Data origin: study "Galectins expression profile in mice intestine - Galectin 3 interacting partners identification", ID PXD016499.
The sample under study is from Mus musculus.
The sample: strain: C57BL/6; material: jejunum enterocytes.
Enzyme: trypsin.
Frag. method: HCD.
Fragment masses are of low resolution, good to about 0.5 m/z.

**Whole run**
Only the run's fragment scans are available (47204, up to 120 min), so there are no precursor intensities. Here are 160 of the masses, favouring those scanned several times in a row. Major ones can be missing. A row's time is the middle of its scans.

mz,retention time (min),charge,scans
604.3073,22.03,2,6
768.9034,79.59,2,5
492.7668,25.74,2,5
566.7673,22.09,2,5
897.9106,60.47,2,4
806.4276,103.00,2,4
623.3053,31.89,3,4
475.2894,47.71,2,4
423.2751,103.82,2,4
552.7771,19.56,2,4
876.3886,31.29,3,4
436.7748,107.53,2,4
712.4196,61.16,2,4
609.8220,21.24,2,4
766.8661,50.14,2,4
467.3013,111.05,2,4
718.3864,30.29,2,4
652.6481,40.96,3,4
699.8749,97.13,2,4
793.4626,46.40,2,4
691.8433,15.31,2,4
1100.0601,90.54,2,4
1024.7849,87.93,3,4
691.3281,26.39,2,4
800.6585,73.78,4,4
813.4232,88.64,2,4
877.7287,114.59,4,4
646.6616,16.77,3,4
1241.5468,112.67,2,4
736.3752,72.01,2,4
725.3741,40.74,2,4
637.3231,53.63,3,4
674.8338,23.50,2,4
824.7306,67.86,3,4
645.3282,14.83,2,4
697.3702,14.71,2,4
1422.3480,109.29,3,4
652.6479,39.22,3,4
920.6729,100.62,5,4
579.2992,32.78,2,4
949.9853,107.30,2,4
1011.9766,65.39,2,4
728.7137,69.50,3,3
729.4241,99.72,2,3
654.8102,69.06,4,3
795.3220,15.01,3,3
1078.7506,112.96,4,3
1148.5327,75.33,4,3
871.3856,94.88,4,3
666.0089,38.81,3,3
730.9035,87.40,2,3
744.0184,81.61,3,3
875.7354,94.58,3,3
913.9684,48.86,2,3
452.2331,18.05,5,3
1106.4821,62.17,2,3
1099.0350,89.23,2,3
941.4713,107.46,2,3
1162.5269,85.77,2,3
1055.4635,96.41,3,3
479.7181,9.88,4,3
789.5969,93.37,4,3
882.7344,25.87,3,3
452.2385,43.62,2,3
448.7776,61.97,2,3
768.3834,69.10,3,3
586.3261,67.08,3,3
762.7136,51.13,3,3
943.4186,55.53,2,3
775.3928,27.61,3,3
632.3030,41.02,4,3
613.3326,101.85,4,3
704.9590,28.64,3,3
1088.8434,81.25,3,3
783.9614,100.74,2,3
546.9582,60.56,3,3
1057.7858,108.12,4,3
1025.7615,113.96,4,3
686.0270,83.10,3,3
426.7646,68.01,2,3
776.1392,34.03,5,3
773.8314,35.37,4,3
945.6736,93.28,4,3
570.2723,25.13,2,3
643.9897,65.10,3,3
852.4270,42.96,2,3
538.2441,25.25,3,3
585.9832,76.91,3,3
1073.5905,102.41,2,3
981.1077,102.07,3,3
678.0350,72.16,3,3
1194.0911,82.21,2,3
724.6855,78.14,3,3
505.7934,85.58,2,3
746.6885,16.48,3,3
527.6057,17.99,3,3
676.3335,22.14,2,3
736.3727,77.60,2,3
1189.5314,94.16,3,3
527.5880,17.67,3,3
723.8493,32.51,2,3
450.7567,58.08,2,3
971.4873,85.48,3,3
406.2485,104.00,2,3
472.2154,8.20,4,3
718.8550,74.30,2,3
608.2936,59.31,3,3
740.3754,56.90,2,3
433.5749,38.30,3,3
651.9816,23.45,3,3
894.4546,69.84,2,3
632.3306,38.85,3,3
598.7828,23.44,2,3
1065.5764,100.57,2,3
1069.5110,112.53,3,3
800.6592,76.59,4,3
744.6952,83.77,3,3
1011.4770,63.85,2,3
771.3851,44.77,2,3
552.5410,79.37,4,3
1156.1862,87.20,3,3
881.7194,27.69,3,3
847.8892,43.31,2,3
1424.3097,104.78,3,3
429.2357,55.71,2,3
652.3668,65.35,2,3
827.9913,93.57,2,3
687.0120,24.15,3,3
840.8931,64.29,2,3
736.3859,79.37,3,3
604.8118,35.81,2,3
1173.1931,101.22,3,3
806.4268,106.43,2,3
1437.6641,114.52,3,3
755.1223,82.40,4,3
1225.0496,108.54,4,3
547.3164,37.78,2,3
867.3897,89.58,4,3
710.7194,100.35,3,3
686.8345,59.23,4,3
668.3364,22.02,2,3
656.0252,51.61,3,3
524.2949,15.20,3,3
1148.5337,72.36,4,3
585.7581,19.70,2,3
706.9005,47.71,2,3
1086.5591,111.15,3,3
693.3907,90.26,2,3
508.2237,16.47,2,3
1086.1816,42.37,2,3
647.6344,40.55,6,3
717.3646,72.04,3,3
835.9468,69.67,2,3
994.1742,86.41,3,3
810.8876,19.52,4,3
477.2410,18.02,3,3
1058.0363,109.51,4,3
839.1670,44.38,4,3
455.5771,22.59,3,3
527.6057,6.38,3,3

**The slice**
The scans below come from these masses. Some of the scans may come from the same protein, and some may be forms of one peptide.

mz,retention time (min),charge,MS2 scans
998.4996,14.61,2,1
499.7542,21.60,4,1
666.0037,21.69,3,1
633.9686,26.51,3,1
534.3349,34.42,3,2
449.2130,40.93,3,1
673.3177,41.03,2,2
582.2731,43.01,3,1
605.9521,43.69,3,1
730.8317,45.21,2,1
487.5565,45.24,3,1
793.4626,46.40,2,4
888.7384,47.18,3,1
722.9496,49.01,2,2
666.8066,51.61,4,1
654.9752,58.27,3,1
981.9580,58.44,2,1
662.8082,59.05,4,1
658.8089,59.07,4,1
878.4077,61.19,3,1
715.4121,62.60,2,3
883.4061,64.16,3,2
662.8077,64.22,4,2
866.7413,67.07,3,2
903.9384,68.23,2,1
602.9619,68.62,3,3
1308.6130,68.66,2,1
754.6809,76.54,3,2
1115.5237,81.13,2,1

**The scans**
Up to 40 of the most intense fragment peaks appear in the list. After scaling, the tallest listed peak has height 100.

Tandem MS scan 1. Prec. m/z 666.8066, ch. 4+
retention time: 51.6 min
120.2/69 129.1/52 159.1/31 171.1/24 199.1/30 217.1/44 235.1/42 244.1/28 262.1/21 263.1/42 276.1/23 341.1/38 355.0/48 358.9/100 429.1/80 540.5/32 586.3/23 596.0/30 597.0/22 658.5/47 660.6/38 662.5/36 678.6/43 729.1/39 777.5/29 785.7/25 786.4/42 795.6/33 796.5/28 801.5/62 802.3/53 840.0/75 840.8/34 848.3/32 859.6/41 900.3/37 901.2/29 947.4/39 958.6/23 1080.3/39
Matches: {"FDGWDKVVFNTM[Oxidation]QSGQW[Dioxidation]GKEEK": "long shot, 35%", "something unlisted": "likely, 65%"}
Source protein: Galectin-4 (Lgals4, Q8K419), if the peptide is right
What each peak is: [(276.1, "y2"), (678.6, "y11^2"), (785.7, "y13^2"), (859.6, "y14^2"), (958.6, "y16^2"), (801.5, "y20^3"), (263.1, "b2"), (848.3, "b7"), (947.4, "b8"), (129.1, "y1-H2O"), (235.1, "a2"), (729.1, "b12^2 or y12^2"), (840.0, "y21^3 or b21^3"), (1080.3, "y9 or y18^2"), (662.5, "prec-H2O^4"), (120.2, "immonium F"), (159.1, "immonium W")]

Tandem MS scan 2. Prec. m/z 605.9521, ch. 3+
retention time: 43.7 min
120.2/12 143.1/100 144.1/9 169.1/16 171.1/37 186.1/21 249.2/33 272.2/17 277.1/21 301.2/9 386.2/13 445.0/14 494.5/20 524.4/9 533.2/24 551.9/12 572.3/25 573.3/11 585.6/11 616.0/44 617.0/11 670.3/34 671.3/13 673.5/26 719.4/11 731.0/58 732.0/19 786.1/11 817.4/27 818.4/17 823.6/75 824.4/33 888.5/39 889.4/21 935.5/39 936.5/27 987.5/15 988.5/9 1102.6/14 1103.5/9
Matches: {"AVGQDDGADVAFHFNPR": "near certain, 99%"}
Source protein: Galectin-4 (Lgals4, Q8K419) (or a close relative)
What each peak is: [(272.2, "y2"), (386.2, "y3"), (533.2, "y4"), (670.3, "y5"), (817.4, "y6"), (888.5, "y7"), (445.0, "y7^2"), (987.5, "y8"), (494.5, "y8^2"), (1102.6, "y9"), (551.9, "y9^2"), (616.0, "y11^2"), (673.5, "y12^2"), (731.0, "y13^2"), (823.6, "y15^2"), (171.1, "b2"), (143.1, "a2"), (671.3, "y5 13C"), (818.4, "y6 13C"), (889.4, "y7 13C"), (988.5, "y8 13C"), (1103.5, "y9 13C")]

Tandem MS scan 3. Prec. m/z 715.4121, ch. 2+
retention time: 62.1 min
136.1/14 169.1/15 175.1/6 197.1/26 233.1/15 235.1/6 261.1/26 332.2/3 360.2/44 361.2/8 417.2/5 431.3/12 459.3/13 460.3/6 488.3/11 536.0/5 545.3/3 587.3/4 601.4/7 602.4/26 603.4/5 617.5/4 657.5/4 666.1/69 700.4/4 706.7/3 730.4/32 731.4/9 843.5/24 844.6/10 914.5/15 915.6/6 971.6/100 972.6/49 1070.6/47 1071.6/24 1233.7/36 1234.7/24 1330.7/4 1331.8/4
Matches: {"VPYVGALQGGLTVR": "near certain, 99%"}
Source protein: Galectin-4 (Lgals4, Q8K419)
What each peak is: [(175.1, "y1"), (488.3, "y4"), (545.3, "y5"), (602.4, "y6"), (730.4, "y7"), (843.5, "y8"), (914.5, "y9"), (971.6, "y10"), (1070.6, "y11"), (536.0, "y11^2"), (1233.7, "y12"), (617.5, "y12^2"), (1330.7, "y13"), (666.1, "y13^2"), (197.1, "b2"), (360.2, "b3"), (459.3, "b4"), (587.3, "b6"), (700.4, "b7"), (169.1, "a2"), (332.2, "a3"), (431.3, "a4"), (136.1, "immonium Y"), (361.2, "b3 13C"), (603.4, "y6 13C"), (731.4, "y7 13C"), (844.6, "y8 13C"), (915.6, "y9 13C"), (972.6, "y10 13C"), (1071.6, "y11 13C"), (1234.7, "y12 13C"), (1331.8, "y13 13C")]

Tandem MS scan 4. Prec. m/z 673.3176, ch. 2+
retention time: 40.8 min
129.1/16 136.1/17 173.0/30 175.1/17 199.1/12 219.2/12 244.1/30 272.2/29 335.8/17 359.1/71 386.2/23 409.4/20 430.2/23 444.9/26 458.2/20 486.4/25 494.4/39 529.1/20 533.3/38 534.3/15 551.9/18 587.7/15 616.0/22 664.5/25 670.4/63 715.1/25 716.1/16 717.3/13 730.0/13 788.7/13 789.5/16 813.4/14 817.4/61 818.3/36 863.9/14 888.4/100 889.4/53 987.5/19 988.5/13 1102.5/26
Relative to scan 2, the neutral mass is about 470.21 Da lighter. Recurring here: that scan's y6, y7, y7^2, y8, y8^2, y9, y9^2 and y11^2.
Matches: {"DGADVAFHFNPR": "near certain, 99%"}
Source protein: Galectin-4 (Lgals4, Q8K419) (or a close relative)
What each peak is: [(175.1, "y1"), (272.2, "y2"), (386.2, "y3"), (533.3, "y4"), (670.4, "y5"), (817.4, "y6"), (409.4, "y6^2"), (888.4, "y7"), (444.9, "y7^2"), (987.5, "y8"), (494.4, "y8^2"), (1102.5, "y9"), (551.9, "y9^2"), (616.0, "y11^2"), (173.0, "b2"), (244.1, "b3"), (359.1, "b4"), (458.2, "b5"), (813.4, "b8"), (430.2, "a5"), (664.5, "prec-H2O^2"), (534.3, "y4 13C"), (818.3, "y6 13C"), (889.4, "y7 13C"), (988.5, "y8 13C")]

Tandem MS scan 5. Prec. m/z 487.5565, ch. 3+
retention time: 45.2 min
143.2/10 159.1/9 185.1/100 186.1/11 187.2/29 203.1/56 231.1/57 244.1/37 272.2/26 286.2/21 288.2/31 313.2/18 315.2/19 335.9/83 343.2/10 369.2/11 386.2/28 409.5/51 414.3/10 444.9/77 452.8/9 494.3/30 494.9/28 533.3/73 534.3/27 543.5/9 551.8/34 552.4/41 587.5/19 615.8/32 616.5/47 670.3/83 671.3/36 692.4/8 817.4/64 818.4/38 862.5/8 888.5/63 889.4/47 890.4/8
Compared with scan 4, the neutral mass is about 115.03 Da heavier. Shared peaks include scan 4's y5, y6, y6^2, y7, y7^2, y8^2, y9^2 and y11^2. Shifted by that mass: scan 4's b2 to 288.2 (b3 here).
Matches: {"DDGADVAFHFNPR": "near certain, 99%"}
Source protein: Galectin-4 (Lgals4, Q8K419) (or a close relative)
What each peak is: [(272.2, "y2"), (386.2, "y3"), (533.3, "y4"), (670.3, "y5"), (335.9, "y5^2"), (817.4, "y6"), (409.5, "y6^2"), (888.5, "y7"), (444.9, "y7^2"), (494.3, "y8^2"), (551.8, "y9^2"), (587.5, "y10^2"), (615.8, "y11^2"), (231.1, "b2"), (288.2, "b3"), (369.2, "y3-NH3"), (203.1, "a2"), (534.3, "y4 13C"), (671.3, "y5 13C"), (818.4, "y6 13C")]

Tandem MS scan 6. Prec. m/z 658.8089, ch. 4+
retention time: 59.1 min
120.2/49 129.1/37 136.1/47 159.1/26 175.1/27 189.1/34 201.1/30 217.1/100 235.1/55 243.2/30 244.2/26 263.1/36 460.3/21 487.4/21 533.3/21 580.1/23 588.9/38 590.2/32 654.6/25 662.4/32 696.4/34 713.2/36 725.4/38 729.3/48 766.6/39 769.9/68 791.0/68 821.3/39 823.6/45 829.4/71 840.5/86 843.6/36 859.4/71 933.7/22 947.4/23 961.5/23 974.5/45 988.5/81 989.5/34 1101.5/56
Matches: {"FDGWDKVVFNTM[Oxidation]QSGQWGKEEK": "very likely, 90%"}
Source protein: Galectin-4 (Lgals4, Q8K419)
What each peak is: [(533.3, "y4"), (590.2, "y5"), (961.5, "y8"), (588.9, "y10^2"), (662.4, "y11^2"), (713.2, "y12^2"), (769.9, "y13^2"), (843.6, "y14^2"), (791.0, "y20^3"), (263.1, "b2"), (947.4, "b8"), (729.3, "b12^2"), (129.1, "y1-H2O"), (933.7, "y16-H2O^2"), (235.1, "a2"), (829.4, "y21^3 or b21^3"), (654.6, "prec-H2O^4"), (120.2, "immonium F"), (159.1, "immonium W")]

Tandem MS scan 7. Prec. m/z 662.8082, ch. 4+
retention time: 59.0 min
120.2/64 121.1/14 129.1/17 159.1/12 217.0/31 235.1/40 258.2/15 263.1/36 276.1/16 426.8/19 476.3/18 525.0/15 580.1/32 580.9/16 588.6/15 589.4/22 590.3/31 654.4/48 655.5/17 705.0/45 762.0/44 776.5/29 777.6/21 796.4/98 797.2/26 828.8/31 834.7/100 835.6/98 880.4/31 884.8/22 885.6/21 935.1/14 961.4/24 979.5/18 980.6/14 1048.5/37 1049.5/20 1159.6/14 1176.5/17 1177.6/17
Against scan 6, this peptide measures about 16.00 Da heavier. The peaks in common include scan 6's b2 and y5. Shifted by that mass, divided by the ion's charge: scan 6's y20^3 to 796.4.
Matches: {"FDGW[Dioxidation]DKVVFNTMQSGQWGKEEK": "very likely, 85%", "something unlisted": "long shot, 15%"}
Source protein: Galectin-4 (Lgals4, Q8K419)
What each peak is: [(276.1, "y2"), (590.3, "y5"), (776.5, "y6"), (1048.5, "y9"), (525.0, "y9^2"), (1176.5, "y10"), (654.4, "y11^2"), (705.0, "y12^2"), (762.0, "y13^2"), (884.8, "y15^2"), (796.4, "y20^3"), (263.1, "b2"), (880.4, "b7"), (979.5, "b8"), (129.1, "y1-H2O"), (258.2, "y2-H2O"), (1159.6, "y10-NH3"), (235.1, "a2"), (834.7, "y21^3 or b21^3"), (961.4, "y8 or b8-H2O"), (120.2, "immonium F"), (159.1, "immonium W"), (980.6, "b8 13C"), (1049.5, "y9 13C")]

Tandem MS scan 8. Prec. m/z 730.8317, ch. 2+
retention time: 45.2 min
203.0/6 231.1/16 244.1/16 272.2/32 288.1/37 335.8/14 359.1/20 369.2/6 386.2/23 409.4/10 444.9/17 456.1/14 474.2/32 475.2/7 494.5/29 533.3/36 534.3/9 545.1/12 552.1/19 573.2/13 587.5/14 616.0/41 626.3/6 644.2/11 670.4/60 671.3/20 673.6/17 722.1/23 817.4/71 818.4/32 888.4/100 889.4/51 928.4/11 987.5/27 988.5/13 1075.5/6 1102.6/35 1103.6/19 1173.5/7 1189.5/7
The same neutral mass as scan 5, in a different charge state and at about the same time. Shared peaks include that scan's y6, y6^2, y7, y7^2, y8^2, y9^2, y10^2 and y11^2.
Matches: {"DDGADVAFHFNPR": "near certain, 99%"}
Source protein: Galectin-4 (Lgals4, Q8K419) (or a close relative)
What each peak is: [(272.2, "y2"), (386.2, "y3"), (533.3, "y4"), (670.4, "y5"), (817.4, "y6"), (409.4, "y6^2"), (888.4, "y7"), (444.9, "y7^2"), (987.5, "y8"), (494.5, "y8^2"), (1102.6, "y9"), (552.1, "y9^2"), (1173.5, "y10"), (587.5, "y10^2"), (616.0, "y11^2"), (673.6, "y12^2"), (231.1, "b2"), (288.1, "b3"), (359.1, "b4"), (474.2, "b5"), (573.2, "b6"), (644.2, "b7"), (928.4, "b9"), (1075.5, "b10"), (1189.5, "b11"), (369.2, "y3-NH3"), (456.1, "b5-H2O"), (626.3, "b7-H2O"), (203.0, "a2"), (722.1, "prec-H2O^2"), (475.2, "b5 13C"), (534.3, "y4 13C"), (671.3, "y5 13C"), (818.4, "y6 13C"), (889.4, "y7 13C"), (988.5, "y8 13C"), (1103.6, "y9 13C")]

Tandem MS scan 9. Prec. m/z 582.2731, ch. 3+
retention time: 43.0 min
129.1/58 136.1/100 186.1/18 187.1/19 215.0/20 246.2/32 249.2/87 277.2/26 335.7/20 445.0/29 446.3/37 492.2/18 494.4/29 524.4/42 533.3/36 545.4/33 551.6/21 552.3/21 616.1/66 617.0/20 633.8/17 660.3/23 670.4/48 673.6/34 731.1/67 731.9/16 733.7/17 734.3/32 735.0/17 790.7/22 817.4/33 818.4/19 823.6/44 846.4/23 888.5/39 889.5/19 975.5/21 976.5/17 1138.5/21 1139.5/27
Against scan 2, this peptide measures about 71.04 Da lighter. Recurring here: that scan's y7, y7^2, y8^2, y9^2, y11^2, y12^2, y13^2 and y15^2.
Matches: {"VGQDDGADVAFHFNPR": "near certain, 99%"}
Source protein: Galectin-4 (Lgals4, Q8K419) (or a close relative)
What each peak is: [(533.3, "y4"), (670.4, "y5"), (335.7, "y5^2"), (817.4, "y6"), (888.5, "y7"), (445.0, "y7^2"), (494.4, "y8^2"), (551.6, "y9^2"), (616.1, "y11^2"), (673.6, "y12^2"), (731.1, "y13^2"), (823.6, "y15^2"), (129.1, "a2"), (818.4, "y6 13C"), (889.5, "y7 13C")]

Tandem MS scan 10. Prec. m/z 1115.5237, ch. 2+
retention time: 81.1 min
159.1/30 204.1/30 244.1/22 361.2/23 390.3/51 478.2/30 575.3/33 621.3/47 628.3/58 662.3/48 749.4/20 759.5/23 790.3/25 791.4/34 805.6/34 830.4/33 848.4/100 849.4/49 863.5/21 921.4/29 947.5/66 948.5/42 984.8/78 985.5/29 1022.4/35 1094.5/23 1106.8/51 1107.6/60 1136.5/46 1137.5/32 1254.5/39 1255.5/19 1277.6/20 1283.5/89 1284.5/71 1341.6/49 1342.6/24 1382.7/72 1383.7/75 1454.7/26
Matches: {"FDGWDKVVFNTMQSGQWGK": "near certain, 99%"}
Source protein: Galectin-4 (Lgals4, Q8K419)
What each peak is: [(204.1, "y2"), (390.3, "y3"), (575.3, "y5"), (662.3, "y6"), (790.3, "y7"), (921.4, "y8"), (1022.4, "y9"), (1136.5, "y10"), (1283.5, "y11"), (1382.7, "y12"), (805.6, "y14^2"), (984.8, "y17^2"), (621.3, "b5"), (749.4, "b6"), (848.4, "b7"), (947.5, "b8"), (1094.5, "b9"), (830.4, "b7-H2O"), (478.2, "a4"), (1106.8, "prec-H2O^2"), (159.1, "immonium W"), (849.4, "b7 13C"), (948.5, "b8 13C"), (1137.5, "y10 13C"), (1284.5, "y11 13C"), (1383.7, "y12 13C")]

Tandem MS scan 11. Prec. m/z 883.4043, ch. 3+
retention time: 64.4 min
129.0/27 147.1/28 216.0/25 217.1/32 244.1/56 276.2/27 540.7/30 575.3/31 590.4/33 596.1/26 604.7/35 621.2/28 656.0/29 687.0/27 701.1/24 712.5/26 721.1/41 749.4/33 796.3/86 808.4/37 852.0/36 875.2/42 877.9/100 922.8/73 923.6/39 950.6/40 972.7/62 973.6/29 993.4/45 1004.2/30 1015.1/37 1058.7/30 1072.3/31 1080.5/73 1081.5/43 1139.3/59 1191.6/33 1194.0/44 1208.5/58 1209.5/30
Same neutral mass as scan 7, in a different charge state, but 5 min later. A modification may sit on another residue here, which would move the fragments between the two sites. The peaks in common include that scan's y2, y5 and y20^3.
Matches: {"FDGWDKVVFNTMQSGQW[Dioxidation]GKEEK": "very likely, 90%"}
Source protein: Galectin-4 (Lgals4, Q8K419)
What each peak is: [(147.1, "y1"), (276.2, "y2"), (590.4, "y5"), (808.4, "y6"), (993.4, "y8"), (1080.5, "y9"), (540.7, "y9^2"), (950.6, "y16^2"), (1072.3, "y18^2"), (1194.0, "y20^2"), (796.3, "y20^3"), (621.2, "b5"), (749.4, "b6"), (1058.7, "b18^2"), (129.0, "y1-H2O"), (604.7, "b10^2 or y10^2"), (721.1, "y12^2 or b12^2"), (1208.5, "y10 or b10"), (1081.5, "y9 13C")]

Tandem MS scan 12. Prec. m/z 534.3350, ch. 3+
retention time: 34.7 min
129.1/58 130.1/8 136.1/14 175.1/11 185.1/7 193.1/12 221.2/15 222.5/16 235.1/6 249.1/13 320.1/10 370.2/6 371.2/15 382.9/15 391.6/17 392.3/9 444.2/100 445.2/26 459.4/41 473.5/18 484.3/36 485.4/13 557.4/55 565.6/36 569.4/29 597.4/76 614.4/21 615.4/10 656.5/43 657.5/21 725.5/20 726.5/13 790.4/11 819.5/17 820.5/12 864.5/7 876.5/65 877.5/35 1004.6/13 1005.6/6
Matches: {"RTIIIKGYVLPTAR": "near certain, 99%"}
Source protein: Galectin-4 (Lgals4, Q8K419)
What each peak is: [(175.1, "y1"), (444.2, "y4"), (557.4, "y5"), (656.5, "y6"), (819.5, "y7"), (876.5, "y8"), (1004.6, "y9"), (371.2, "b3"), (484.3, "b4"), (597.4, "b5"), (725.5, "b6"), (473.5, "b8^2"), (382.9, "b7-H2O^2"), (129.1, "a1"), (569.4, "a5"), (136.1, "immonium Y"), (445.2, "y4 13C"), (485.4, "b4 13C"), (657.5, "y6 13C"), (820.5, "y7 13C"), (877.5, "y8 13C"), (1005.6, "y9 13C")]

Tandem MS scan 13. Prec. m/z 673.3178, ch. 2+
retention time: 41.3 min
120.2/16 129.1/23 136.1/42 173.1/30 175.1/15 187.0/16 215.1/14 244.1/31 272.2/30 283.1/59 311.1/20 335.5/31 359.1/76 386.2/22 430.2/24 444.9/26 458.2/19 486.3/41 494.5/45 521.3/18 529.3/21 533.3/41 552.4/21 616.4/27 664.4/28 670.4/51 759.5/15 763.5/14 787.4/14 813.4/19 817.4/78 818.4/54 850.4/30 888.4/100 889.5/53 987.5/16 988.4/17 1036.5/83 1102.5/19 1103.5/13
The same precursor as scan 4. Shared peaks include scan 4's y4, y5, y6, y7, y7^2, y8, y8^2 and y9.
Matches: {"DGADVAFHFNPR": "near certain, 99%"}
Source protein: Galectin-4 (Lgals4, Q8K419) (or a close relative)
What each peak is: [(175.1, "y1"), (272.2, "y2"), (386.2, "y3"), (533.3, "y4"), (670.4, "y5"), (817.4, "y6"), (888.4, "y7"), (444.9, "y7^2"), (987.5, "y8"), (494.5, "y8^2"), (1102.5, "y9"), (173.1, "b2"), (244.1, "b3"), (359.1, "b4"), (458.2, "b5"), (529.3, "b6"), (813.4, "b8"), (430.2, "a5"), (664.4, "prec-H2O^2"), (120.2, "immonium F"), (889.5, "y7 13C"), (1103.5, "y9 13C")]

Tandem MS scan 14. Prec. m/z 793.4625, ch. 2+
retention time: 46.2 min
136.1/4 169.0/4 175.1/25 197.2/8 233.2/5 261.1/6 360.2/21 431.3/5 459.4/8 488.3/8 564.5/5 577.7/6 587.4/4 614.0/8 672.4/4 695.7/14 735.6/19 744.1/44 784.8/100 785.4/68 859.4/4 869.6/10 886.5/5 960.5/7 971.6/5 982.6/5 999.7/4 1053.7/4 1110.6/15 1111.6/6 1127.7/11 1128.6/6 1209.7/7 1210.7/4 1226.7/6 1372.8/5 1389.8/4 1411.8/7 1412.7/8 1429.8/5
Against scan 3, the neutral mass is about 156.10 Da heavier. Shared peaks include that scan's b2, b3, b4, b6 and y1. Moved by the same mass, divided by the ion's charge: that scan's y7 to 886.5 (y8 here), y8 to 999.7 (y9 here), y10 to 1127.7 (y11 here), y11 to 1226.7 (y12 here), y11^2 to 614.0 (y12^2 here).
Matches: {"VPYVGALQGGLTVRR": "near certain, 99%"}
Source protein: Galectin-4 (Lgals4, Q8K419)
What each peak is: [(175.1, "y1"), (886.5, "y8"), (999.7, "y9"), (1127.7, "y11"), (564.5, "y11^2"), (1226.7, "y12"), (614.0, "y12^2"), (1389.8, "y13"), (695.7, "y13^2"), (744.1, "y14^2"), (197.2, "b2"), (360.2, "b3"), (459.4, "b4"), (587.4, "b6"), (1411.8, "b14"), (869.6, "y8-NH3"), (982.6, "y9-NH3"), (1053.7, "y10-NH3"), (1110.6, "y11-NH3"), (1209.7, "y12-NH3"), (1372.8, "y13-NH3"), (169.0, "a2"), (431.3, "a4"), (488.3, "a5"), (672.4, "a7"), (784.8, "prec-H2O^2"), (785.4, "prec-NH3^2"), (136.1, "immonium Y"), (1111.6, "y11-NH3 13C"), (1210.7, "y12-NH3 13C"), (1412.7, "b14 13C")]

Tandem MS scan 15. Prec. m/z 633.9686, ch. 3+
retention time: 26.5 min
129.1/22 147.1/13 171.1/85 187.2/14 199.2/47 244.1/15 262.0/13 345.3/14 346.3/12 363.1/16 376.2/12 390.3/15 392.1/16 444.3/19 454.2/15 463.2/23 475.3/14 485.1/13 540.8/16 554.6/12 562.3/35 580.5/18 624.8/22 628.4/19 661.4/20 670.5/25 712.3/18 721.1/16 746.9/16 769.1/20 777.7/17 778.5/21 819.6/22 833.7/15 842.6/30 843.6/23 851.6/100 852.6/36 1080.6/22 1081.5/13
Matches: {"VVFNTMQSGQW[Dioxidation]GKEEK": "long shot, 35%", "something unlisted": "likely, 65%"}
Source protein: Galectin-4 (Lgals4, Q8K419), if the peptide is right
What each peak is: [(147.1, "y1"), (1080.6, "y9"), (540.8, "y9^2"), (670.5, "y11^2"), (721.1, "y12^2"), (777.7, "y13^2"), (851.6, "y14^2"), (199.2, "b2"), (454.2, "b8^2"), (129.1, "y1-H2O"), (661.4, "y11-H2O^2"), (769.1, "y13-H2O^2"), (842.6, "y14-H2O^2"), (171.1, "a2"), (1081.5, "y9 13C")]

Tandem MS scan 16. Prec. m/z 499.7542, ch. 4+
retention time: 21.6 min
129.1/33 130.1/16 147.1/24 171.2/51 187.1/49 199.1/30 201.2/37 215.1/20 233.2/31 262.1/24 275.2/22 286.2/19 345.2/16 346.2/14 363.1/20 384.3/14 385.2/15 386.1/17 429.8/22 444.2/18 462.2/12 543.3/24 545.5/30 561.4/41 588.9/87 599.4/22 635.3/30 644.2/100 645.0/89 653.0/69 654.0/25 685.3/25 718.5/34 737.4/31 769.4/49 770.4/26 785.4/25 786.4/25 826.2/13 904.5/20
Matches: {"VVFNTMQSGQWGKEEKK": "near certain, 99%"}
Source protein: Galectin-4 (Lgals4, Q8K419)
What each peak is: [(147.1, "y1"), (275.2, "y2"), (904.5, "y7"), (345.2, "y8^3"), (545.5, "y9^2"), (588.9, "y10^2"), (653.0, "y11^2"), (826.2, "y14^2"), (199.1, "b2"), (561.4, "b5"), (129.1, "y1-H2O"), (543.3, "b5-H2O"), (171.2, "a2"), (718.5, "y6 or y12^2")]

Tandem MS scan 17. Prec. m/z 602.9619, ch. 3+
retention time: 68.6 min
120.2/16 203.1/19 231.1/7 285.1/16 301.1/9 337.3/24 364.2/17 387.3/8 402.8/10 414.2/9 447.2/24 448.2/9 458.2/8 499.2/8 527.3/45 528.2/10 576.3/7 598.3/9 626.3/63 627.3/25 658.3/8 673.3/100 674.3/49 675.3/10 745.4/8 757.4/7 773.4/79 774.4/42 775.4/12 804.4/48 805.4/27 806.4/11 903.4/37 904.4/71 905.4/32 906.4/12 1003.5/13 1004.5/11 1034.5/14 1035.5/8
Matches: {"HFELVFMVMPEHYK": "near certain, 99%"}
Source protein: Galectin-4 (Lgals4, Q8K419) (or a close relative)
What each peak is: [(447.2, "y3"), (576.3, "y4"), (673.3, "y5"), (337.3, "y5^2"), (804.4, "y6"), (402.8, "y6^2"), (903.4, "y7"), (1034.5, "y8"), (285.1, "b2"), (414.2, "b3"), (527.3, "b4"), (626.3, "b5"), (773.4, "b6"), (387.3, "b6^2"), (904.4, "b7"), (1003.5, "b8"), (499.2, "a4"), (598.3, "a5"), (745.4, "a6"), (120.2, "immonium F"), (448.2, "y3 13C"), (528.2, "b4 13C"), (627.3, "b5 13C"), (674.3, "y5 13C"), (774.4, "b6 13C"), (805.4, "y6 13C"), (905.4, "b7 13C"), (1035.5, "y8 13C")]

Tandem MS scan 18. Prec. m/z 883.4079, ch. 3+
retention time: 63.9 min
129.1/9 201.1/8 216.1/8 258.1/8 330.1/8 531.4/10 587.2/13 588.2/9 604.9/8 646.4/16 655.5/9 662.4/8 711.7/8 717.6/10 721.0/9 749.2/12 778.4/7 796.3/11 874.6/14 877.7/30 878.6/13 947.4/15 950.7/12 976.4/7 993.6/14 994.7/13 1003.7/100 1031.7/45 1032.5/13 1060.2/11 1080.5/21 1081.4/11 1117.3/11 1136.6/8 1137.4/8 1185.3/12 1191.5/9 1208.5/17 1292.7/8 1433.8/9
Matches: {"FDGWDKVVFNTMQSGQW[Dioxidation]GKEEK": "long shot, 35%", "something unlisted": "likely, 65%"}
Source protein: Galectin-4 (Lgals4, Q8K419), if the peptide is right
What each peak is: [(993.6, "y8"), (1080.5, "y9"), (950.7, "y16^2"), (796.3, "y20^3"), (749.2, "b6"), (947.4, "b8"), (655.5, "b11^2"), (129.1, "y1-H2O"), (258.1, "y2-H2O"), (976.4, "y8-NH3"), (1292.7, "b11-NH3"), (646.4, "b11-H2O^2"), (604.9, "b10^2 or y10^2"), (711.7, "b12-H2O^2 or y12-H2O^2"), (721.0, "y12^2 or b12^2"), (1191.5, "b10-NH3 or y10-NH3"), (1208.5, "y10 or b10"), (877.7, "prec-H2O^3"), (1081.4, "y9 13C")]

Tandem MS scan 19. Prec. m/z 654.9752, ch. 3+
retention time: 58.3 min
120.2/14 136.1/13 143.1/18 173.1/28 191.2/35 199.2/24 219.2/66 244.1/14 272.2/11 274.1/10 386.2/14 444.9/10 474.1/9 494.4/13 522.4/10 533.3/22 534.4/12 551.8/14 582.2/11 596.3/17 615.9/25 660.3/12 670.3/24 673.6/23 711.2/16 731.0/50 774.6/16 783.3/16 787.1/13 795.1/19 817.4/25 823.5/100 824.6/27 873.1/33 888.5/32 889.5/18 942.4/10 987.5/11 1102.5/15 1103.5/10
Against scan 2, this peptide measures about 147.07 Da heavier. Recurring here: that scan's y8, y8^2, y9, y9^2, y11^2, y12^2, y13^2 and y15^2.
Matches: {"FAVGQDDGADVAFHFNPR": "near certain, 99%"}
Source protein: Galectin-4 (Lgals4, Q8K419) (or a close relative)
What each peak is: [(272.2, "y2"), (386.2, "y3"), (533.3, "y4"), (670.3, "y5"), (817.4, "y6"), (888.5, "y7"), (444.9, "y7^2"), (987.5, "y8"), (494.4, "y8^2"), (1102.5, "y9"), (551.8, "y9^2"), (615.9, "y11^2"), (673.6, "y12^2"), (731.0, "y13^2"), (795.1, "y14^2"), (823.5, "y15^2"), (873.1, "y16^2"), (219.2, "b2"), (191.2, "a2"), (889.5, "y7 13C"), (1103.5, "y9 13C")]

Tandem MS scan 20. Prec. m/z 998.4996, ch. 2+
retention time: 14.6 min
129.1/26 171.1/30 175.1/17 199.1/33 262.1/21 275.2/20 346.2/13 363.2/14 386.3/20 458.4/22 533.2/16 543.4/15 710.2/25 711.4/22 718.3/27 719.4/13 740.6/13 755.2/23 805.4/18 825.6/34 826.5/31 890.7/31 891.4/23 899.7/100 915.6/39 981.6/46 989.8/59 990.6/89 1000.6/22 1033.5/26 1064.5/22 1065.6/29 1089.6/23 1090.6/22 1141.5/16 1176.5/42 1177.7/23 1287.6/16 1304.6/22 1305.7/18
Matches: {"VVFNTMQSGQWGKEEKK": "near certain, 99%"}
Source protein: Galectin-4 (Lgals4, Q8K419)
What each peak is: [(275.2, "y2"), (533.2, "y4"), (718.3, "y6"), (1089.6, "y9"), (1176.5, "y10"), (1304.6, "y11"), (899.7, "y15^2"), (199.1, "b2"), (346.2, "b3"), (129.1, "y1-H2O"), (386.3, "y3-H2O"), (1287.6, "y11-NH3"), (543.4, "b5-H2O"), (171.1, "a2"), (1064.5, "a10"), (989.8, "prec-H2O^2"), (719.4, "y6 13C"), (1177.7, "y10 13C"), (1305.7, "y11 13C")]

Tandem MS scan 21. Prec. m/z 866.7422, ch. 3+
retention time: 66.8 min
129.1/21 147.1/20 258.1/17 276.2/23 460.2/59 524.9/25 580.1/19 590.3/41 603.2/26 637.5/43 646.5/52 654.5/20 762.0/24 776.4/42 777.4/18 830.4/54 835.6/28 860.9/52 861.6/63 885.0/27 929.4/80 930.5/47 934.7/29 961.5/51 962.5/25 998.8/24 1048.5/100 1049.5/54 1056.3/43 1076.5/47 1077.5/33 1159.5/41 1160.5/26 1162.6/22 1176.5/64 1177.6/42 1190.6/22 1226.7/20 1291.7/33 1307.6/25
Compared with scan 11, the neutral mass is about 49.99 Da lighter. Recurring here: scan 11's y1, y2 and y5.
Matches: {"FD[Dehydrated]GWDKVVFNTMQSGQWGKEEK": "likely, 80%", "FDGWD[Dehydrated]KVVFNTMQSGQWGKEEK": "long shot, 5%", "something unlisted": "long shot, 15%"}
The site of the modification is ambiguous.
Source protein: Galectin-4 (Lgals4, Q8K419)
What each peak is (best match): [(147.1, "y1"), (276.2, "y2"), (590.3, "y5"), (776.4, "y6"), (961.5, "y8"), (1048.5, "y9"), (524.9, "y9^2"), (1176.5, "y10"), (1307.6, "y11"), (654.5, "y11^2"), (762.0, "y13^2"), (835.6, "y14^2"), (885.0, "y15^2"), (934.7, "y16^2"), (998.8, "y17^2"), (1056.3, "y18^2"), (603.2, "b5"), (830.4, "b7"), (929.4, "b8"), (1076.5, "b9"), (1190.6, "b10"), (1291.7, "b11"), (646.5, "b11^2"), (1226.7, "b21^2"), (129.1, "y1-H2O"), (258.1, "y2-H2O"), (1159.5, "y10-NH3"), (637.5, "b11-H2O^2"), (460.2, "a4"), (860.9, "prec-H2O^3"), (777.4, "y6 13C"), (930.5, "b8 13C"), (962.5, "y8 13C"), (1049.5, "y9 13C"), (1077.5, "b9 13C"), (1160.5, "y10-NH3 13C")]

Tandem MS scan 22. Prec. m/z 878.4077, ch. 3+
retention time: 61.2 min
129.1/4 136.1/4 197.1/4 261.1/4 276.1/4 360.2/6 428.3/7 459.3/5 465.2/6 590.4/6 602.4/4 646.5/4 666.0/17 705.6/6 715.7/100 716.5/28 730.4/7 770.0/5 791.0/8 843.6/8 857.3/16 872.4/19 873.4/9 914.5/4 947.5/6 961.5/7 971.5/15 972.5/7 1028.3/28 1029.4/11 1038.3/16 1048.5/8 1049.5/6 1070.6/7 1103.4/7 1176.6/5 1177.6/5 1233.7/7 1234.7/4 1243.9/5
Matches: {"FDGWDKVVFNTM[Oxidation]QSGQWGKEEK isolated at M+1": "likely, 70%", "FDGWDKVVFN[Deamidated]TM[Oxidation]QSGQWGKEEK": "long shot, 10%", "something unlisted": "long shot, 20%"}
Deamidation and a 13C precursor both add about 1 Da.
Source protein: Galectin-4 (Lgals4, Q8K419), if the peptide is right
What each peak is (best match): [(276.1, "y2"), (590.4, "y5"), (961.5, "y8"), (1048.5, "y9"), (1176.6, "y10"), (770.0, "y13^2"), (843.6, "y14^2"), (791.0, "y20^3"), (947.5, "b8"), (129.1, "y1-H2O"), (646.5, "b11-H2O^2"), (872.4, "prec-H2O^3"), (1049.5, "y9 13C")]

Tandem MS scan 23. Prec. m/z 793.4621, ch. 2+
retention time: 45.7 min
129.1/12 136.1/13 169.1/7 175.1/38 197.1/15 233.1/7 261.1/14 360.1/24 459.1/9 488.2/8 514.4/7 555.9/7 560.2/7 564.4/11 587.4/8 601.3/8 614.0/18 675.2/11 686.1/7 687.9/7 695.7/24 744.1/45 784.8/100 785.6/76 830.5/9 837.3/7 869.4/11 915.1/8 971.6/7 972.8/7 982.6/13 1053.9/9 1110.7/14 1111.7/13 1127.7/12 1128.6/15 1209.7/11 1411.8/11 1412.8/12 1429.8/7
Same precursor as scan 14 and at about the same time. Recurring here: scan 14's b6, b14, y1, y11, y11^2, y12^2, y13^2 and y14^2.
Matches: {"VPYVGALQGGLTVRR": "very likely, 90%"}
Source protein: Galectin-4 (Lgals4, Q8K419)
What each peak is: [(175.1, "y1"), (1127.7, "y11"), (564.4, "y11^2"), (614.0, "y12^2"), (695.7, "y13^2"), (744.1, "y14^2"), (197.1, "b2"), (360.1, "b3"), (459.1, "b4"), (587.4, "b6"), (1411.8, "b14"), (869.4, "y8-NH3"), (982.6, "y9-NH3"), (1110.7, "y11-NH3"), (1209.7, "y12-NH3"), (169.1, "a2"), (488.2, "a5"), (1128.6, "a12"), (784.8, "prec-H2O^2"), (136.1, "immonium Y")]

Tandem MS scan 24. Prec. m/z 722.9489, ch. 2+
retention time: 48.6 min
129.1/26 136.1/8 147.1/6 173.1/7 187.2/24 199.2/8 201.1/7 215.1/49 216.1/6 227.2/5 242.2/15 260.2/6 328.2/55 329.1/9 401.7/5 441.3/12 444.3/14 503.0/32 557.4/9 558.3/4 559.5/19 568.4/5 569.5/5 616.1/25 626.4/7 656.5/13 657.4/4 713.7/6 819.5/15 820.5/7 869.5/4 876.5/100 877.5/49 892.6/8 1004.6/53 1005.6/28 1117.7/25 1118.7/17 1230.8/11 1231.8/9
Compared with scan 12, the neutral mass is about 156.10 Da lighter. Shared peaks include that scan's y4, y5, y6, y7, y8 and y9. Shifted by that mass: scan 12's b3 to 215.1 (b2 here), b4 to 328.2 (b3 here), b5 to 441.3 (b4 here).
Matches: {"TIIIKGYVLPTAR": "near certain, 99%"}
Source protein: Galectin-4 (Lgals4, Q8K419)
What each peak is: [(444.3, "y4"), (557.4, "y5"), (656.5, "y6"), (819.5, "y7"), (876.5, "y8"), (1004.6, "y9"), (503.0, "y9^2"), (1117.7, "y10"), (559.5, "y10^2"), (1230.8, "y11"), (616.1, "y11^2"), (215.1, "b2"), (328.2, "b3"), (441.3, "b4"), (626.4, "b6"), (187.2, "a2"), (136.1, "immonium Y"), (558.3, "y5 13C"), (657.4, "y6 13C"), (820.5, "y7 13C"), (877.5, "y8 13C"), (1005.6, "y9 13C"), (1118.7, "y10 13C"), (1231.8, "y11 13C")]

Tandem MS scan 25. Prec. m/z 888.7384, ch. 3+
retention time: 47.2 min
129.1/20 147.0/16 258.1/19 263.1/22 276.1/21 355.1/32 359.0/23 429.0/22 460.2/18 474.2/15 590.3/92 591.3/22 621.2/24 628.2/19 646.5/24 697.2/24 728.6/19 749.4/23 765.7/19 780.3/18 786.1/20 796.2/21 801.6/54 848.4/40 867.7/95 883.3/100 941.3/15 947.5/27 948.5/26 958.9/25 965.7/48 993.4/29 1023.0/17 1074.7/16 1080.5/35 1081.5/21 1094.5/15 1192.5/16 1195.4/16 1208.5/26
Relative to scan 7, the neutral mass is about 15.99 Da heavier. Recurring here: that scan's b2, y2 and y5. Shifted by that mass, divided by the ion's charge: that scan's y20^3 to 801.6.
Matches: {"FDGWDKVVFNTM[Oxidation]QSGQW[Dioxidation]GKEEK": "very likely, 85%", "something unlisted": "long shot, 15%"}
Source protein: Galectin-4 (Lgals4, Q8K419)
What each peak is: [(147.0, "y1"), (276.1, "y2"), (590.3, "y5"), (993.4, "y8"), (1080.5, "y9"), (786.1, "y13^2"), (958.9, "y16^2"), (801.6, "y20^3"), (263.1, "b2"), (621.2, "b5"), (749.4, "b6"), (848.4, "b7"), (947.5, "b8"), (474.2, "b8^2"), (1094.5, "b9"), (1195.4, "b20^2"), (129.1, "y1-H2O"), (258.1, "y2-H2O"), (728.6, "y12^2 or b12^2"), (1208.5, "y10 or b10"), (591.3, "y5 13C"), (1081.5, "y9 13C")]

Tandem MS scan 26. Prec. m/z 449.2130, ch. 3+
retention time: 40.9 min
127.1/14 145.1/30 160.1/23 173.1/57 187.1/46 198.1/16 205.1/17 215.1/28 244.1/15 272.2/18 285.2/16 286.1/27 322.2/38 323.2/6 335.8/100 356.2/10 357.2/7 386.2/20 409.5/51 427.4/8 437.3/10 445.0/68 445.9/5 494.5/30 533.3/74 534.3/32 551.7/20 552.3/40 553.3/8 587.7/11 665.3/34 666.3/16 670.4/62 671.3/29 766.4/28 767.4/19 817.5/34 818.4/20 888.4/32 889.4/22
Same neutral mass as scan 4, at another charge and at about the same time. The peaks in common include scan 4's y4, y5, y6, y6^2, y7, y7^2, y8^2 and y9^2.
Matches: {"DGADVAFHFNPR": "near certain, 99%"}
Source protein: Galectin-4 (Lgals4, Q8K419) (or a close relative)
What each peak is: [(272.2, "y2"), (386.2, "y3"), (533.3, "y4"), (670.4, "y5"), (335.8, "y5^2"), (817.5, "y6"), (409.5, "y6^2"), (888.4, "y7"), (445.0, "y7^2"), (494.5, "y8^2"), (551.7, "y9^2"), (587.7, "y10^2"), (173.1, "b2"), (244.1, "b3"), (145.1, "a2"), (534.3, "y4 13C"), (671.3, "y5 13C"), (818.4, "y6 13C"), (889.4, "y7 13C")]

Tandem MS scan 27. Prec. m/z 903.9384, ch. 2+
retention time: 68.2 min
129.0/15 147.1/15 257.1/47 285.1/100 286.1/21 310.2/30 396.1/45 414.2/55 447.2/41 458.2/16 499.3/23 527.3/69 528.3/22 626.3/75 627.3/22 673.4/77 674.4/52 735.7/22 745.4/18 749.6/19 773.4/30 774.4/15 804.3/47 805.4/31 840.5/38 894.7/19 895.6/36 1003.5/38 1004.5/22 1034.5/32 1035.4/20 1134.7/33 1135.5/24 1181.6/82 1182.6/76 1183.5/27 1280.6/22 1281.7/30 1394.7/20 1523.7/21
The same neutral mass as scan 17, at another charge and at about the same time. Shared peaks include scan 17's b4, b5, b6, b8, y3, y5, y6 and y8.
Matches: {"HFELVFMVMPEHYK": "near certain, 99%"}
Source protein: Galectin-4 (Lgals4, Q8K419) (or a close relative)
What each peak is: [(147.1, "y1"), (310.2, "y2"), (447.2, "y3"), (673.4, "y5"), (804.3, "y6"), (1034.5, "y8"), (1181.6, "y9"), (1280.6, "y10"), (285.1, "b2"), (414.2, "b3"), (527.3, "b4"), (626.3, "b5"), (773.4, "b6"), (1003.5, "b8"), (1134.7, "b9"), (749.6, "b12^2"), (129.0, "y1-H2O"), (396.1, "b3-H2O"), (257.1, "a2"), (499.3, "a4"), (745.4, "a6"), (894.7, "prec-H2O^2"), (528.3, "b4 13C"), (627.3, "b5 13C"), (774.4, "b6 13C"), (805.4, "y6 13C"), (1004.5, "b8 13C"), (1035.4, "y8 13C"), (1135.5, "b9 13C"), (1182.6, "y9 13C")]

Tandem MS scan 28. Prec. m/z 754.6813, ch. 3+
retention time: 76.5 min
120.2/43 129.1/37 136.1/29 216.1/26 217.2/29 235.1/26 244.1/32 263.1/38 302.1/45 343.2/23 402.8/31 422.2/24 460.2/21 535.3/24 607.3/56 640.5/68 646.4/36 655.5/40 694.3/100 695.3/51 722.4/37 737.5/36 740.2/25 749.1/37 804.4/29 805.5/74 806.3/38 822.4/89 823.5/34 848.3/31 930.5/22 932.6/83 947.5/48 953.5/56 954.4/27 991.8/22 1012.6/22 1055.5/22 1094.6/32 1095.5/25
Compared with scan 10, the neutral mass is about 31.99 Da heavier. Shared peaks include scan 10's b8 and b9. Moved by the same mass: scan 10's y3 to 422.2, y5 to 607.3, y6 to 694.3, y7 to 822.4, y8 to 953.5.
Matches: {"FDGWDKVVFNTMQSGQW[Dioxidation]GK": "very likely, 85%", "something unlisted": "long shot, 15%"}
Source protein: Galectin-4 (Lgals4, Q8K419)
What each peak is: [(422.2, "y3"), (607.3, "y5"), (694.3, "y6"), (822.4, "y7"), (953.5, "y8"), (263.1, "b2"), (947.5, "b8"), (1094.6, "b9"), (655.5, "b11^2"), (129.1, "y1-H2O"), (804.4, "y7-H2O"), (991.8, "y17-H2O^2"), (302.1, "b3-H2O"), (930.5, "b8-NH3"), (646.4, "b11-H2O^2"), (235.1, "a2"), (120.2, "immonium F"), (695.3, "y6 13C"), (823.5, "y7 13C"), (954.4, "y8 13C"), (1095.5, "b9 13C")]

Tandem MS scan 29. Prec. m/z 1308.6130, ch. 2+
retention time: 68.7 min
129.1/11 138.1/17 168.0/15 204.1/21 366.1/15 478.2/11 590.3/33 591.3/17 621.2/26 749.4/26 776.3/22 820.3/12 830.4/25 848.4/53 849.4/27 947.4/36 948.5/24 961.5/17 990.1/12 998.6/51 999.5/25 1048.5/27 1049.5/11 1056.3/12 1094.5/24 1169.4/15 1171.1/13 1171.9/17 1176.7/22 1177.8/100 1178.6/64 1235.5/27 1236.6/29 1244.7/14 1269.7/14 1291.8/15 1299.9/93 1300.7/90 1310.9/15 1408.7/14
Relative to scan 6, the neutral mass is about 16.00 Da lighter. Recurring here: that scan's b8, y5 and y8.
Matches: {"FDGWDKVVFNTMQSGQWGKEEK": "near certain, 99%"}
Source protein: Galectin-4 (Lgals4, Q8K419)
What each peak is: [(590.3, "y5"), (776.3, "y6"), (961.5, "y8"), (1048.5, "y9"), (1176.7, "y10"), (1408.7, "y12"), (998.6, "y17^2"), (1056.3, "y18^2"), (1177.8, "y20^2"), (621.2, "b5"), (749.4, "b6"), (848.4, "b7"), (947.4, "b8"), (1094.5, "b9"), (1171.1, "b20^2"), (129.1, "y1-H2O"), (830.4, "b7-H2O"), (478.2, "a4"), (820.3, "a7"), (1235.5, "b21^2 or y21^2"), (1299.9, "prec-H2O^2"), (591.3, "y5 13C"), (849.4, "b7 13C"), (948.5, "b8 13C"), (1049.5, "y9 13C")]

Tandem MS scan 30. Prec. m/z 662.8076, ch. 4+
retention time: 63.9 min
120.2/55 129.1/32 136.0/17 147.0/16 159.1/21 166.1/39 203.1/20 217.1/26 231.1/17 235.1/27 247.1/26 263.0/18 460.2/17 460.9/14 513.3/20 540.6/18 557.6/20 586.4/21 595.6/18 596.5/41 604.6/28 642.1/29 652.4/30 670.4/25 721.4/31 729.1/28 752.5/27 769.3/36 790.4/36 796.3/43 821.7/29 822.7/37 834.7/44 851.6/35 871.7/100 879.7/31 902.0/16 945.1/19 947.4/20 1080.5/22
Matches: {"FDGWDKVVFNTMQSGQW[Dioxidation]GKEEK": "long shot, 35%", "something unlisted": "likely, 65%"}
Source protein: Galectin-4 (Lgals4, Q8K419), if the peptide is right
What each peak is: [(147.0, "y1"), (203.1, "y3^2"), (1080.5, "y9"), (670.4, "y11^2"), (851.6, "y14^2"), (796.3, "y20^3"), (263.0, "b2"), (947.4, "b8"), (129.1, "y1-H2O"), (235.1, "a2"), (604.6, "b10^2 or y10^2"), (834.7, "y21^3 or b21^3"), (120.2, "immonium F"), (159.1, "immonium W")]

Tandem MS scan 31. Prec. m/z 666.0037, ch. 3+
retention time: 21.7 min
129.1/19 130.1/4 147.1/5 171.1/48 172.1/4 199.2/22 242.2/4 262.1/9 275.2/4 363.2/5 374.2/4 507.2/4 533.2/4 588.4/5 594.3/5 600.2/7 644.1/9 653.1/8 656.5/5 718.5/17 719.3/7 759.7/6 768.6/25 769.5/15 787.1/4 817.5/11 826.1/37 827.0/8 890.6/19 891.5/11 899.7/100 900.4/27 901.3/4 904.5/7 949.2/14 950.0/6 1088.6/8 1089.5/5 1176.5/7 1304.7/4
Same neutral mass as scan 16, in a different charge state and at about the same time. Recurring here: scan 16's b2, y1, y2, y7, y11^2 and y14^2.
Matches: {"VVFNTMQSGQWGKEEKK": "near certain, 99%"}
Source protein: Galectin-4 (Lgals4, Q8K419)
What each peak is: [(147.1, "y1"), (275.2, "y2"), (533.2, "y4"), (718.5, "y6"), (904.5, "y7"), (1176.5, "y10"), (1304.7, "y11"), (653.1, "y11^2"), (768.6, "y13^2"), (826.1, "y14^2"), (899.7, "y15^2"), (600.2, "y15^3"), (949.2, "y16^2"), (199.2, "b2"), (129.1, "y1-H2O"), (644.1, "y11-H2O^2"), (890.6, "y15-H2O^2"), (171.1, "a2"), (719.3, "y6 13C")]

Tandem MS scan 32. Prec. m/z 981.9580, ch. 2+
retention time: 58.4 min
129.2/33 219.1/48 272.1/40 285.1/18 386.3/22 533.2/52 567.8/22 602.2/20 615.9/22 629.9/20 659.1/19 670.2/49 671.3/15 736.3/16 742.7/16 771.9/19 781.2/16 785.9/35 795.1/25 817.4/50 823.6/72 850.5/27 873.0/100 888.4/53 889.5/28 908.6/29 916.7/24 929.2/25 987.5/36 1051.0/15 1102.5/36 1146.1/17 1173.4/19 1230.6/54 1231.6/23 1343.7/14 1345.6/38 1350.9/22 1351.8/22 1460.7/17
Same neutral mass as scan 19, in a different charge state and at about the same time. Recurring here: scan 19's y6, y7, y8, y9, y11^2, y14^2, y15^2 and y16^2.
Matches: {"FAVGQDDGADVAFHFNPR": "near certain, 99%"}
Source protein: Galectin-4 (Lgals4, Q8K419) (or a close relative)
What each peak is: [(272.1, "y2"), (386.3, "y3"), (533.2, "y4"), (670.2, "y5"), (817.4, "y6"), (888.4, "y7"), (987.5, "y8"), (1102.5, "y9"), (1230.6, "y11"), (615.9, "y11^2"), (1345.6, "y12"), (1460.7, "y13"), (795.1, "y14^2"), (823.6, "y15^2"), (873.0, "y16^2"), (908.6, "y17^2"), (219.1, "b2"), (785.9, "y14-H2O^2"), (671.3, "y5 13C"), (889.5, "y7 13C"), (1231.6, "y11 13C")]

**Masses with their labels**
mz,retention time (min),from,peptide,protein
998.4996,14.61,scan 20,VVFNTMQSGQWGKEEKK,Lgals4
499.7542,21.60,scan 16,VVFNTMQSGQWGKEEKK,Lgals4
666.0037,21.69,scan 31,VVFNTMQSGQWGKEEKK,Lgals4
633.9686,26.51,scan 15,VVFNTMQSGQW[Dioxidation]GKEEK (only a guess),"Lgals4, if the peptide is right"
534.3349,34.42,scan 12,RTIIIKGYVLPTAR,Lgals4
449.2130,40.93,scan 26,DGADVAFHFNPR,Lgals4 (or a close relative)
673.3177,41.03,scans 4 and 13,DGADVAFHFNPR,Lgals4 (or a close relative)
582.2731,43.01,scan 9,VGQDDGADVAFHFNPR,Lgals4 (or a close relative)
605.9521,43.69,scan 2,AVGQDDGADVAFHFNPR,Lgals4 (or a close relative)
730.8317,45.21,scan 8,DDGADVAFHFNPR,Lgals4 (or a close relative)
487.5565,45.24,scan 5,DDGADVAFHFNPR,Lgals4 (or a close relative)
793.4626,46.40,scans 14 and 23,VPYVGALQGGLTVRR,Lgals4
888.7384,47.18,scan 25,FDGWDKVVFNTM[Oxidation]QSGQW[Dioxidation]GKEEK,Lgals4
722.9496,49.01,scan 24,TIIIKGYVLPTAR,Lgals4
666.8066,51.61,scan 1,FDGWDKVVFNTM[Oxidation]QSGQW[Dioxidation]GKEEK (only a guess),"Lgals4, if the peptide is right"
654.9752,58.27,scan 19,FAVGQDDGADVAFHFNPR,Lgals4 (or a close relative)
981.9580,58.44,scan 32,FAVGQDDGADVAFHFNPR,Lgals4 (or a close relative)
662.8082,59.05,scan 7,FDGW[Dioxidation]DKVVFNTMQSGQWGKEEK,Lgals4
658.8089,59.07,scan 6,FDGWDKVVFNTM[Oxidation]QSGQWGKEEK,Lgals4
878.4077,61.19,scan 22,FDGWDKVVFNTM[Oxidation]QSGQWGKEEK isolated at M+1 (uncertain),"Lgals4, if the peptide is right"
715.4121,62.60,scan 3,VPYVGALQGGLTVR,Lgals4
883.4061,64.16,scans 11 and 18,FDGWDKVVFNTMQSGQW[Dioxidation]GKEEK,Lgals4
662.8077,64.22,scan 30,FDGWDKVVFNTMQSGQW[Dioxidation]GKEEK (only a guess),"Lgals4, if the peptide is right"
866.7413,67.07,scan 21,FD[Dehydrated]GWDKVVFNTMQSGQWGKEEK (site uncertain),Lgals4
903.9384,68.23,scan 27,HFELVFMVMPEHYK,Lgals4 (or a close relative)
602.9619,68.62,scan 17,HFELVFMVMPEHYK,Lgals4 (or a close relative)
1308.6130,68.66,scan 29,FDGWDKVVFNTMQSGQWGKEEK,Lgals4
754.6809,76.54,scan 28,FDGWDKVVFNTMQSGQW[Dioxidation]GK,Lgals4
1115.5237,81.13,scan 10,FDGWDKVVFNTMQSGQWGK,Lgals4

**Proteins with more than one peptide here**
- Scans 2, 3, 4, 5, 6, 7, 8, 9, 10, 11, 12, 13, 14, 16, 17, 19, 20, 21, 23, 24, 25, 26, 27, 28, 29, 31 and 32: 13 peptides of Galectin-4 (Lgals4, Q8K419). These scans cover residues 50-90, 100-113 and 196-223 of its 326 residues. 6 of the peptides could also come from a close relative. Scans 1, 15, 18, 22 and 30 may belong here too.